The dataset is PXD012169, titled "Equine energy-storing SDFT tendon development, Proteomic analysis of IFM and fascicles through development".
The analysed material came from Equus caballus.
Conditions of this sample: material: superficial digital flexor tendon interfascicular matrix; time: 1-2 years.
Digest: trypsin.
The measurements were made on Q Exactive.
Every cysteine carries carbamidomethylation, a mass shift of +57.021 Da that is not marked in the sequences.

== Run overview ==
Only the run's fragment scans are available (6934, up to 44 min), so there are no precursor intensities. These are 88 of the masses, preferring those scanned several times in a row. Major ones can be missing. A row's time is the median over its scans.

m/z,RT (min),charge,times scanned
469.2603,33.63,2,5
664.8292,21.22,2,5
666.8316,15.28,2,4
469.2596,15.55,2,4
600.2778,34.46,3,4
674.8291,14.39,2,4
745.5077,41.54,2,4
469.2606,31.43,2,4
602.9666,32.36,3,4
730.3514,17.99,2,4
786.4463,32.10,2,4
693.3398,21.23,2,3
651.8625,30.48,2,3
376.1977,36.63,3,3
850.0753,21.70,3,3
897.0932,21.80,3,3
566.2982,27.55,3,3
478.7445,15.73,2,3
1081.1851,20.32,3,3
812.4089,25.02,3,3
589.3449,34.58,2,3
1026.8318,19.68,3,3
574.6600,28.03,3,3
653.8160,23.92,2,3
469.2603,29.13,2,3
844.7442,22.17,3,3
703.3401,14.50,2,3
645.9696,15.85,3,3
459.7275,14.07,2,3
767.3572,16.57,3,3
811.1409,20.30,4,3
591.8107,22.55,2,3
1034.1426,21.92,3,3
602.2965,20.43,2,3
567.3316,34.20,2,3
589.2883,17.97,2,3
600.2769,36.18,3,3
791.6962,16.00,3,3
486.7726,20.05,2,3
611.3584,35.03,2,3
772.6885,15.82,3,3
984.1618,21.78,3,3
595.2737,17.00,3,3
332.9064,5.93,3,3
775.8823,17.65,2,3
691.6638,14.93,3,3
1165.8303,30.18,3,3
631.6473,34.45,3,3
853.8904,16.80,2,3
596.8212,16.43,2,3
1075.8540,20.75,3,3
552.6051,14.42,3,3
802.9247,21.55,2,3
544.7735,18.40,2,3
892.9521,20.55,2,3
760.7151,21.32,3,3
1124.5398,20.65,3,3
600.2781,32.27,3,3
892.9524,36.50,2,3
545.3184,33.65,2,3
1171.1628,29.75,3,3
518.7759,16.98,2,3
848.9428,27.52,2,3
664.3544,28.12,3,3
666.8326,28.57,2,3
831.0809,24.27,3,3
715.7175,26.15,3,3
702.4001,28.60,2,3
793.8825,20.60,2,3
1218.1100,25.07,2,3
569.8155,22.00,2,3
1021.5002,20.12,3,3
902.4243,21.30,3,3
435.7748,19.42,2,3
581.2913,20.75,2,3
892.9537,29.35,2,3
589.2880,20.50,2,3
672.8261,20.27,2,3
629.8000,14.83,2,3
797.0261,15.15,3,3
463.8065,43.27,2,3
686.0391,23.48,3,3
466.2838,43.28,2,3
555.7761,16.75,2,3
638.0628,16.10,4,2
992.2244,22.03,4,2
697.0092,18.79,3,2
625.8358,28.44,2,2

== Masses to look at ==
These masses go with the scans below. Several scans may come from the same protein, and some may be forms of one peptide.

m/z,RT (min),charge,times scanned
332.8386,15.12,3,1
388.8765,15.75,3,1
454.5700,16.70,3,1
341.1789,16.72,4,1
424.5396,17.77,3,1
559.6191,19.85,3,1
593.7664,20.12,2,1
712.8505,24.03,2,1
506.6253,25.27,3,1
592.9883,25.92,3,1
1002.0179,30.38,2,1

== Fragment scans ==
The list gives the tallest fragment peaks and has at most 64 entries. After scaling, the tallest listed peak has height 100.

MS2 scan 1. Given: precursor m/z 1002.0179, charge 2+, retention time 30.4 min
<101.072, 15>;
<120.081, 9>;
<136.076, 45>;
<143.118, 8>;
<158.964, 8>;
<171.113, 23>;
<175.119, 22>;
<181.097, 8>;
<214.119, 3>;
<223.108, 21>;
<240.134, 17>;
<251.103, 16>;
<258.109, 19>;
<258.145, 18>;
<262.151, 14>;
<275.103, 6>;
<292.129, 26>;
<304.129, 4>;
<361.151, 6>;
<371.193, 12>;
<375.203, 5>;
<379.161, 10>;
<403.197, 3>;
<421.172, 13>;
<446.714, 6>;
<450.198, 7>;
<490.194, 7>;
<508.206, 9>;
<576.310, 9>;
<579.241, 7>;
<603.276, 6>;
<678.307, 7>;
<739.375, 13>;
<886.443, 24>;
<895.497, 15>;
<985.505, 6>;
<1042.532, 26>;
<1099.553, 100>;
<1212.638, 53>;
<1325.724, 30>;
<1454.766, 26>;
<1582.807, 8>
Proposed peptides:
1) VASYQELLGGVFYQSVSR 99%
From: Collagen alpha-1(VI) chain (COL6A1, A0A3Q2KM06)
Assigned peaks:
1099.553 → y10
1212.638 → y11
136.076 → imm(Y)
1325.724 → y12
292.129 → internal YQ
1454.766 → y13
1042.532 → y9
886.443 → y7
171.113 → b2
175.119 → y1
223.108 → internal SY-CO
258.109 → internal QE
258.145 → b3
240.134 → b3-H2O
251.103 → internal SY
101.072 → imm(Q)
262.151 → y2
739.375 → y6
421.172 → internal YQE
371.193 → internal QEL
379.161 → internal SYQ
576.310 → y5
508.206 → internal SYQE
120.081 → imm(F)
143.118 → a2
678.307 → b6
450.198 → internal ASYQ
985.505 → y8
361.151 → internal SYQ-H2O
403.197 → b4-H2O
214.119 → internal GGV

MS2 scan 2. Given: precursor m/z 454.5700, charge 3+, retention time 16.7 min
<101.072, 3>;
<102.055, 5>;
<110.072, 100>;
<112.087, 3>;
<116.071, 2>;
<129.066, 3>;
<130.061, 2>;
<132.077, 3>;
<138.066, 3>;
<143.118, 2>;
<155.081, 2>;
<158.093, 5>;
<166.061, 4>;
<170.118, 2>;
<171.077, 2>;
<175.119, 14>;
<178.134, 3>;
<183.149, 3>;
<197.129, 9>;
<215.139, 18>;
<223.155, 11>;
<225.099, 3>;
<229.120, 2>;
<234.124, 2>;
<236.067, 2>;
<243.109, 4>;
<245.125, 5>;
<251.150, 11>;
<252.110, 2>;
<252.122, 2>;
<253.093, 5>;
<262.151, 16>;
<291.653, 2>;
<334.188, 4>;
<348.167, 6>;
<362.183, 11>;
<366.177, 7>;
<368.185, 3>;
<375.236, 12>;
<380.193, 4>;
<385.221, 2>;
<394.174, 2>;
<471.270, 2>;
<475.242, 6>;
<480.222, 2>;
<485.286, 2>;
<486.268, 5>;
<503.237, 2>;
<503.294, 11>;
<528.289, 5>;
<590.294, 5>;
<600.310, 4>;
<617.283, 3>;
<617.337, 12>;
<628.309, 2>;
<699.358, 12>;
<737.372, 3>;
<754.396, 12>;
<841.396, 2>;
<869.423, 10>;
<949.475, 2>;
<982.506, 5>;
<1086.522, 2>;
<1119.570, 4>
Proposed peptides:
1) ELHLDHNQISR 99%
From: Fibromodulin (FMOD, A2Q126)
Assigned peaks:
110.072 → imm(H)
215.139 → a2
262.151 → y2
175.119 → y1
754.396 → y6
375.236 → y3
617.337 → y5
362.183 → b3-H2O
223.155 → internal LH-CO
251.150 → internal LH
503.294 → y4
869.423 → y7
366.177 → internal HLD
102.055 → a1
982.506 → y8
486.268 → y4-NH3
253.093 → internal DH
158.093 → y1-NH3
590.294 → b5-H2O
245.125 → y2-NH3
243.109 → internal NQ
380.193 → b3
600.310 → y5-NH3
1119.570 → y9
101.072 → imm(Q)
225.099 → internal DH-CO
737.372 → y6-NH3
112.087 → imm(R-NH3)
503.237 → internal HLDH
841.396 → b7-H2O
252.110 → internal HN
485.286 → y4-H2O
480.222 → internal LDHN
229.120 → internal LD

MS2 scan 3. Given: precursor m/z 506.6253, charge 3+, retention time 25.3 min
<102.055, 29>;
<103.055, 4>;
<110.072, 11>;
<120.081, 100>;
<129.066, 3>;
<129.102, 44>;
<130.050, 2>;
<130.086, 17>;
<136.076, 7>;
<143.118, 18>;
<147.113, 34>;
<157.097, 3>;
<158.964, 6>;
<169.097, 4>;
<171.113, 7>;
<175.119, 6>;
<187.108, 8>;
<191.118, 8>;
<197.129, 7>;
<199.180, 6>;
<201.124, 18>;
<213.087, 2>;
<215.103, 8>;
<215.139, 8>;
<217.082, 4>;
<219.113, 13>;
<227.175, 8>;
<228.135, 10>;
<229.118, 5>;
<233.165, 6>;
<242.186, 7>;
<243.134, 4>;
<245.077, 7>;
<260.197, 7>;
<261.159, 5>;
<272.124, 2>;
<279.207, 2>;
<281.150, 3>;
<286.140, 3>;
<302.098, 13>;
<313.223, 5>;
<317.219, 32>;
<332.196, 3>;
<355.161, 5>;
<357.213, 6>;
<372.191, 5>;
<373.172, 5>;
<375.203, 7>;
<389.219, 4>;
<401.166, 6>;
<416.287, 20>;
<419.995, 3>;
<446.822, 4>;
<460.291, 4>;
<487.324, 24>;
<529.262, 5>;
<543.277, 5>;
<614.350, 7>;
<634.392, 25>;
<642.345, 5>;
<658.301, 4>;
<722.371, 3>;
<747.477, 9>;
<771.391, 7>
Proposed peptides:
1) LKDEGVELFAVGIK 99%
From: Collagen alpha-1(XII) chain (COL12A1, A0A3Q2HPX3)
Assigned peaks:
120.081 → imm(F)
129.102 → y1-H2O
147.113 → y1
317.219 → y3
102.055 → imm(E)
634.392 → y6
487.324 → y5
416.287 → y4
143.118 → internal AV-CO
201.124 → internal VE-CO
130.086 → y1-NH3
302.098 → internal DEG
219.113 → internal FA
228.135 → internal AVG
747.477 → y7
191.118 → internal FA-CO
215.139 → internal EL-CO
614.350 → a6
171.113 → internal AV
245.077 → internal DE
375.203 → internal FAVG
771.391 → b7
260.197 → y2
242.186 → b2
401.166 → internal DEGV
233.165 → internal LF-CO
357.213 → b3
642.345 → b6
373.172 → internal KDE
261.159 → internal LF
355.161 → internal KDE-H2O
543.277 → b5
229.118 → internal VE
243.134 → internal EL
217.082 → internal DE-CO
157.097 → internal GV
332.196 → internal LFA
286.140 → internal EGV

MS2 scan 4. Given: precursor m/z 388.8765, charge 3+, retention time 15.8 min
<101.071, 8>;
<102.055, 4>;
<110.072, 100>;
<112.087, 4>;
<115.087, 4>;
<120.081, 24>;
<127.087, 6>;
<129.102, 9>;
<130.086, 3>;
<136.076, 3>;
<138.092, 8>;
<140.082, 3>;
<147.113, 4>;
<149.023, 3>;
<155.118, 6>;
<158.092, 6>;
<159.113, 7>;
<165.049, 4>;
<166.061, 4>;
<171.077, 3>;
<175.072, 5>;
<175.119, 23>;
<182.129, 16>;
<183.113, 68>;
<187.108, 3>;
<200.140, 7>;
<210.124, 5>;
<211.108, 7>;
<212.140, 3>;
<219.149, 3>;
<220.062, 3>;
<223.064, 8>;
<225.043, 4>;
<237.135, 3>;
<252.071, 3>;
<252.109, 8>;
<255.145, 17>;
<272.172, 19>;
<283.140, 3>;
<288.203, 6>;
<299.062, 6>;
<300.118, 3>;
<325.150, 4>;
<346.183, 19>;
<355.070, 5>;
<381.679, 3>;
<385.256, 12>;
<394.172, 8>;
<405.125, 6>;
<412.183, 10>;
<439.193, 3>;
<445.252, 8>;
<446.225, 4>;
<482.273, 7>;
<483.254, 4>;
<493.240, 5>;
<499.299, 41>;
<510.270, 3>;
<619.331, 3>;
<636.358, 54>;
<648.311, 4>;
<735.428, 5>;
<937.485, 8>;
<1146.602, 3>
Proposed peptides:
1) QVDSVHNLPR 99%
From: Thrombospondin-4 (THBS4, F7E0P3)
Assigned peaks:
110.072 → imm(H)
636.358 → y5
499.299 → y4
175.119 → y1
272.172 → y2
255.145 → y2-NH3
385.256 → y3
412.183 → b4-H2O
937.485 → y8
101.071 → a1
252.109 → internal HN
200.140 → a2
211.108 → b2-NH3
159.113 → internal SV-CO
482.273 → y4-NH3
158.092 → y1-NH3
210.124 → b2-H2O
735.428 → y6
325.150 → b3-H2O
112.087 → imm(R-NH3)
648.311 → b6-H2O
381.679 → b7-H2O++
187.108 → internal SV
619.331 → y5-NH3
439.193 → internal DSVH
237.135 → internal VH
510.270 → y9-NH3++

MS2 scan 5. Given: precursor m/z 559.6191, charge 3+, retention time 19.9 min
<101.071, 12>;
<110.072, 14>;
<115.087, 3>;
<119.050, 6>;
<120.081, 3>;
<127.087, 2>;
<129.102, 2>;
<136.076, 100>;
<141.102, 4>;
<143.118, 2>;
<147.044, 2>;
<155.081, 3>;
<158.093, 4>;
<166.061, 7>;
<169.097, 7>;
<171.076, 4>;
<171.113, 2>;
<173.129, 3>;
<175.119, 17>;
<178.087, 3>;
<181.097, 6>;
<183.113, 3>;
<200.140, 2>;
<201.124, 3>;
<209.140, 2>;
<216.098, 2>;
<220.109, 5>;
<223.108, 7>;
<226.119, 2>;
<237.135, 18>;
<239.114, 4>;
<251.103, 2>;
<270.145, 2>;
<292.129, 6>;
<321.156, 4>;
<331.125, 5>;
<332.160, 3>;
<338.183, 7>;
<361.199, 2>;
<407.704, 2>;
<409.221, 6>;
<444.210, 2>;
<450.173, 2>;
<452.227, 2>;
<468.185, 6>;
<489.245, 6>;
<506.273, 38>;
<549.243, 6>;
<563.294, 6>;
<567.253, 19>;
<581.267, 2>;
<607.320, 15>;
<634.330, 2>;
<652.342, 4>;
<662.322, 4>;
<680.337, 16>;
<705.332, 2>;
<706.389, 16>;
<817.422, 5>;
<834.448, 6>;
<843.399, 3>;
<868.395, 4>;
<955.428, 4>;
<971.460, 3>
Proposed peptides:
1) VHTNDIYQVTPAYR 99%
From: Tubulointerstitial nephritis antigen like 1 (TINAGL1, A0A9L0S2I3)
Assigned peaks:
136.076 → imm(Y)
506.273 → y4
567.253 → b5
237.135 → b2
175.119 → y1
680.337 → b6
706.389 → y6
607.320 → y5
110.072 → imm(H)
101.071 → imm(Q)
169.097 → internal PA
338.183 → b3
292.129 → internal YQ
468.185 → internal HTND
834.448 → y7
489.245 → y4-NH3
549.243 → b5-H2O
409.221 → y3
331.125 → internal TND
817.422 → y7-NH3
158.093 → y1-NH3
321.156 → y2-NH3
239.114 → internal HT
662.322 → b6-H2O
141.102 → internal PA-CO
652.342 → a6
201.124 → internal VT
173.129 → internal VT-CO
971.460 → b8
843.399 → b7
332.160 → b6-NH3++
183.113 → internal VT-H2O
216.098 → internal TN
209.140 → a2
270.145 → internal TPA
444.210 → internal TNDI
452.227 → b4

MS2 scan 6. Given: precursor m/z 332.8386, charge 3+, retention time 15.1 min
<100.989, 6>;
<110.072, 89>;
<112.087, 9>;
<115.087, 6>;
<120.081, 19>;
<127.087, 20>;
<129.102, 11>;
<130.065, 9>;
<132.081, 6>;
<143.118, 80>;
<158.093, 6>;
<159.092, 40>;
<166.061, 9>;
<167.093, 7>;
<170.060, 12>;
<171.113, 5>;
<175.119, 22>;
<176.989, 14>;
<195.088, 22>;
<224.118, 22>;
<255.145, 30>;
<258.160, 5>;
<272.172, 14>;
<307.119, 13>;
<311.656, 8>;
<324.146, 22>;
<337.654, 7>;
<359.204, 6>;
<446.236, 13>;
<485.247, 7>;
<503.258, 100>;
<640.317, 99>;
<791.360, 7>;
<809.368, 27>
Proposed peptides:
1) AVWHGSSPR 99%
From: Collagen alpha-1(XV) chain (COL15A1, F6Q947)
Assigned peaks:
503.258 → y5
640.317 → y6
110.072 → imm(H)
143.118 → a2
159.092 → imm(W)
255.145 → y2-NH3
809.368 → y7-NH3
195.088 → internal HG
324.146 → internal WH
175.119 → y1
272.172 → y2
446.236 → y4
112.087 → imm(R-NH3)
311.656 → y6-H2O++
167.093 → internal HG-CO
485.247 → y5-H2O
359.204 → y3
158.093 → y1-NH3
171.113 → b2

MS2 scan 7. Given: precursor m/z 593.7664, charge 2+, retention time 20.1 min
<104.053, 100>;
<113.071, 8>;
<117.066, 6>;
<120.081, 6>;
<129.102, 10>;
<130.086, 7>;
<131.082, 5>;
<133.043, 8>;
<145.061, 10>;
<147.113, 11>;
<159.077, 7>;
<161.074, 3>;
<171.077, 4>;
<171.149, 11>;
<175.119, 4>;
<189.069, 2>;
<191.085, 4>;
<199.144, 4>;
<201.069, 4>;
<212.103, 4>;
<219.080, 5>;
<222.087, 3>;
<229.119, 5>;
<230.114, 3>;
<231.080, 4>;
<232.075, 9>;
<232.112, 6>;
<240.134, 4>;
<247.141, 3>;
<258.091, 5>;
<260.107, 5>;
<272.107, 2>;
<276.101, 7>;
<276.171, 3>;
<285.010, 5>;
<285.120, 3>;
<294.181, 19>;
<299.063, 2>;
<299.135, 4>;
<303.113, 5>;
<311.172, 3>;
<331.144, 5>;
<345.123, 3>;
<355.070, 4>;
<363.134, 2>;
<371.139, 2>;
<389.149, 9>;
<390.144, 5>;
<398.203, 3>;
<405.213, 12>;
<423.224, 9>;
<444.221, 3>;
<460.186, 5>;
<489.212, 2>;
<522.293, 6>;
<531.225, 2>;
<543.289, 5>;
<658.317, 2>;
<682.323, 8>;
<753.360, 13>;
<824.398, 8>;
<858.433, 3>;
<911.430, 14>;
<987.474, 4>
Proposed peptides:
1) SGMSAACVEFK 99%
From: Cartilage intermediate layer protein 2 (CILP2, F7CCP9)
Assigned peaks:
104.053 → imm(M)
294.181 → y2
911.430 → y8
753.360 → y6
405.213 → y3-H2O
147.113 → y1
129.102 → y1-H2O
145.061 → b2
232.075 → internal AC
423.224 → y3
389.149 → internal CVE
682.323 → y5
824.398 → y7
133.043 → imm(C(cam))
159.077 → internal SA
130.086 → y1-NH3
276.101 → b3
117.066 → a2
120.081 → imm(F)
232.112 → internal CV-CO
522.293 → y4
303.113 → internal AAC
260.107 → internal CV
131.082 → internal SA-CO
219.080 → internal MS
258.091 → b3-H2O
331.144 → internal ACV
460.186 → internal ACVE
390.144 → internal SAAC
229.119 → internal VE
201.069 → internal MS-H2O
191.085 → internal MS-CO
212.103 → internal SAA-H2O
161.074 → internal GM-CO
276.171 → y2-H2O
230.114 → internal SAA
345.123 → b4-H2O
189.069 → internal GM
363.134 → b4
371.139 → internal CVE-H2O
Further peaks fit a co-eluting peptide: VVESLDVGPDR, 2+, precursor 593.31. Ions: y1 175.119, b2 199.144, y4 444.221, y5 543.289, y6 658.317, y8 858.433, y9 987.474

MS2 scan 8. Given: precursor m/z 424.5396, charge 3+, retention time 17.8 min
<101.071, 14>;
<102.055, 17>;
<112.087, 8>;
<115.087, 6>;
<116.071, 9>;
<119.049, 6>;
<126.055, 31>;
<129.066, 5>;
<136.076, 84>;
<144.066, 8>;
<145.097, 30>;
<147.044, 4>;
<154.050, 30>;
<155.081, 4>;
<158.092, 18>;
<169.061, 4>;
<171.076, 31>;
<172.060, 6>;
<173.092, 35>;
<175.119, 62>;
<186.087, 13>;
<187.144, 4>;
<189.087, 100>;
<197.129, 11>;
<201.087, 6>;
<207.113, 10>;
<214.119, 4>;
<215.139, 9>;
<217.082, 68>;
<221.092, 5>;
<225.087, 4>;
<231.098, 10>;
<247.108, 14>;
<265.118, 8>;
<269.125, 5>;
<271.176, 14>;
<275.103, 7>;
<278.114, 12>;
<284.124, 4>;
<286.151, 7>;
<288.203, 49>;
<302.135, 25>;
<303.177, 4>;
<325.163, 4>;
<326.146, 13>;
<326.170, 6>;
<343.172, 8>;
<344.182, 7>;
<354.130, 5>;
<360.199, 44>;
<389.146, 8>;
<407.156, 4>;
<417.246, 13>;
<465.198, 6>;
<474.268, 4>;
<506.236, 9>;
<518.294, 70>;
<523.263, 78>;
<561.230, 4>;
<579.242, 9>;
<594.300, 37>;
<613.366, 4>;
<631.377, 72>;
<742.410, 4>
Proposed peptides:
1) TAEYNVAYGQR 99%
From: Collagen alpha-1(VI) chain (COL6A1, A0A3Q2KM06)
Assigned peaks:
136.076 → imm(Y)
523.263 → y4
175.119 → y1
360.199 → y3
594.300 → y5
173.092 → b2
145.097 → a2
302.135 → b3
158.092 → y1-NH3
102.055 → imm(E)
101.071 → imm(Q)
506.236 → y4-NH3
579.242 → b5
112.087 → imm(R-NH3)
389.146 → internal EYN-H2O
343.172 → y3-NH3
286.151 → y2-NH3
465.198 → b4
407.156 → internal EYN
284.124 → b3-H2O
561.230 → b5-H2O
303.177 → y2
155.081 → b2-H2O

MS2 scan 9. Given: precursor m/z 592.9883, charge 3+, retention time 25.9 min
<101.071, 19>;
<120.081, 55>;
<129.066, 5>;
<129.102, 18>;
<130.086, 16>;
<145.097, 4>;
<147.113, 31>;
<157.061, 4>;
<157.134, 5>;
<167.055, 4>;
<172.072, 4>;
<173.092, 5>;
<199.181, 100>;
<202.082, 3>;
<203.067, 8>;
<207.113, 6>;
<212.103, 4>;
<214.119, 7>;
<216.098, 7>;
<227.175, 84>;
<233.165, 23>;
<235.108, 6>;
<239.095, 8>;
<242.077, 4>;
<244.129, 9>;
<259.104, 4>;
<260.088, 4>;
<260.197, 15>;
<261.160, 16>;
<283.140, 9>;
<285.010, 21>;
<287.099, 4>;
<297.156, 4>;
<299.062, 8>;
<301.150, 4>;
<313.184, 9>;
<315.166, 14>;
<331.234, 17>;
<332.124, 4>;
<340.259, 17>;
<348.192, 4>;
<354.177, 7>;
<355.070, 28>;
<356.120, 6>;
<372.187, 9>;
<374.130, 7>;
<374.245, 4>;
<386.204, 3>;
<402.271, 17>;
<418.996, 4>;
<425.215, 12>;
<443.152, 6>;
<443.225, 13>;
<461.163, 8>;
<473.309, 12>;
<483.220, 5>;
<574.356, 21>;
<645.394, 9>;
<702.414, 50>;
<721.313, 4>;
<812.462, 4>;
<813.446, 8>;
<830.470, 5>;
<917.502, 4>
Proposed peptides:
1) LLLFSDGNSQGATAAAIK 99%
From: Collagen alpha-1(VI) chain (COL6A1, A0A3Q2KM06)
Assigned peaks:
199.181 → a2
227.175 → b2
120.081 → imm(F)
702.414 → y8
147.113 → y1
233.165 → internal LF-CO
574.356 → b5
101.071 → imm(Q)
129.102 → y1-H2O
340.259 → b3
402.271 → y4
331.234 → y3
130.086 → y1-NH3
261.160 → internal LF
260.197 → y2
315.166 → internal ATAA
473.309 → y5
645.394 → y7
244.129 → internal ATA
203.067 → internal SD
813.446 → y9-NH3
214.119 → internal AAA
216.098 → internal SQ
374.130 → internal SDGN
235.108 → internal FS
207.113 → internal FS-CO
830.470 → y9
173.092 → internal AT
129.066 → internal GA
917.502 → y10
172.072 → internal GN
259.104 → internal GNS
374.245 → internal LLF
348.192 → internal LFS
260.088 → internal SDG
301.150 → internal GATA
287.099 → internal DGN
812.462 → y9-H2O
242.077 → internal SDG-H2O
145.097 → internal AT-CO
202.082 → internal NS

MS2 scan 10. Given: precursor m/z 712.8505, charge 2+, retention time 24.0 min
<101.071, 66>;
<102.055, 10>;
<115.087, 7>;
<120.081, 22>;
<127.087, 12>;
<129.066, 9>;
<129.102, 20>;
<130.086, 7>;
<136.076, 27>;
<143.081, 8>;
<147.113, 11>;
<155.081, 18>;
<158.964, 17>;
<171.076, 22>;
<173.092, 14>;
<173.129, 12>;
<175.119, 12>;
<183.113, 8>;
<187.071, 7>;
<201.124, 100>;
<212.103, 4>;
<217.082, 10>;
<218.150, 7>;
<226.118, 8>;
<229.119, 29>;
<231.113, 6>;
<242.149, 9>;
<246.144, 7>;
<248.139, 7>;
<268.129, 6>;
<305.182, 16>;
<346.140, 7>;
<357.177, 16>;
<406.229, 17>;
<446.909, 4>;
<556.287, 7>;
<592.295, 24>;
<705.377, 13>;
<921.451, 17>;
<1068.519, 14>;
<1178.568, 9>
Proposed peptides:
1) DLQFSEIGETSAK 99%
From: Tenascin XB (TNXB, A0A9L0S3K2)
Assigned peaks:
201.124 → a2
101.071 → imm(Q)
229.119 → b2
592.295 → y6
120.081 → imm(F)
129.102 → y1-H2O
921.451 → y9
406.229 → y4
305.182 → y3
357.177 → b3
1068.519 → y10
705.377 → y7
147.113 → y1
102.055 → imm(E)
217.082 → internal SE
1178.568 → y11-H2O
242.149 → internal LQ
187.071 → internal GE
218.150 → y2
130.086 → y1-NH3

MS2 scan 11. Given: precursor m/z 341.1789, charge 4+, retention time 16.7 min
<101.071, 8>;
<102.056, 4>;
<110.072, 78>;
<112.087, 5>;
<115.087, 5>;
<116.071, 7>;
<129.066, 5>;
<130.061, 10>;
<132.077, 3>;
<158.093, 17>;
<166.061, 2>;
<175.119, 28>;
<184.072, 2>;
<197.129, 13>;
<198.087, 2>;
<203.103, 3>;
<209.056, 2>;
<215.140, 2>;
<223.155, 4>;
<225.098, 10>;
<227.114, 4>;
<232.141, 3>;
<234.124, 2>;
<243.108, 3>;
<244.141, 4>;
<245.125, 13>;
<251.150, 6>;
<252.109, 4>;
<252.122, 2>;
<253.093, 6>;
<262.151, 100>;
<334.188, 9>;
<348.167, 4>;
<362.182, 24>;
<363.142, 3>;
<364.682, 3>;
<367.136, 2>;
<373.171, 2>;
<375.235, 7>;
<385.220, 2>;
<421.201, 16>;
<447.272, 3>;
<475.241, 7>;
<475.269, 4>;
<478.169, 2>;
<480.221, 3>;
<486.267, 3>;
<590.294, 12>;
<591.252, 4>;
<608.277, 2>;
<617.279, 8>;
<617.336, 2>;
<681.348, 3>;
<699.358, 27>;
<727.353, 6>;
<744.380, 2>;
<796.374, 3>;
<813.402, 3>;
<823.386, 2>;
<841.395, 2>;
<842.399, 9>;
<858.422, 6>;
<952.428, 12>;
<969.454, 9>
Same neutral mass as scan 2, at another charge and at about the same time. The peaks in common include scan 2's y1, y2, y3 and y5.
Proposed peptides:
1) ELHLDHNQISR 90%
From: Fibromodulin (FMOD, A2Q126)
Assigned peaks:
262.151 → y2
110.072 → imm(H)
175.119 → y1
362.182 → b3-H2O
158.093 → y1-NH3
421.201 → b7-H2O++
245.125 → y2-NH3
590.294 → b5-H2O
225.098 → internal DH-CO
969.454 → b8-H2O
101.071 → imm(Q)
375.235 → y3
253.093 → internal DH
251.150 → internal LH
727.353 → b6-H2O
112.087 → imm(R-NH3)
223.155 → internal LH-CO
102.056 → a1
475.269 → b4-H2O
252.109 → internal HN
244.141 → y2-H2O
243.108 → internal NQ
681.348 → parent++
480.221 → internal LDHN
486.267 → y4-NH3
367.136 → internal DHN
215.140 → a2
841.395 → b7-H2O
617.336 → y5

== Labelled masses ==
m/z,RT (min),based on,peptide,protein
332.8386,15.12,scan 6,AVWHGSSPR,COL15A1
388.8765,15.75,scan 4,QVDSVHNLPR,THBS4
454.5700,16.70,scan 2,ELHLDHNQISR,FMOD
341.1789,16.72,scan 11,ELHLDHNQISR,FMOD
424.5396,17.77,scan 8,TAEYNVAYGQR,COL6A1
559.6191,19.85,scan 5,VHTNDIYQVTPAYR,TINAGL1
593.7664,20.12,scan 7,SGMSAACVEFK,CILP2
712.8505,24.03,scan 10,DLQFSEIGETSAK,TNXB
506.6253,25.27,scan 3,LKDEGVELFAVGIK,COL12A1
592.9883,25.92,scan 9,LLLFSDGNSQGATAAAIK,COL6A1
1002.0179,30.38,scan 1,VASYQELLGGVFYQSVSR,COL6A1

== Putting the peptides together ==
- Scans 1, 8 and 9: 3 peptides of Collagen alpha-1(VI) chain (COL6A1, A0A3Q2KM06). These scans cover residues 938-955, 990-1000 and 1005-1022 of its 1027 residues.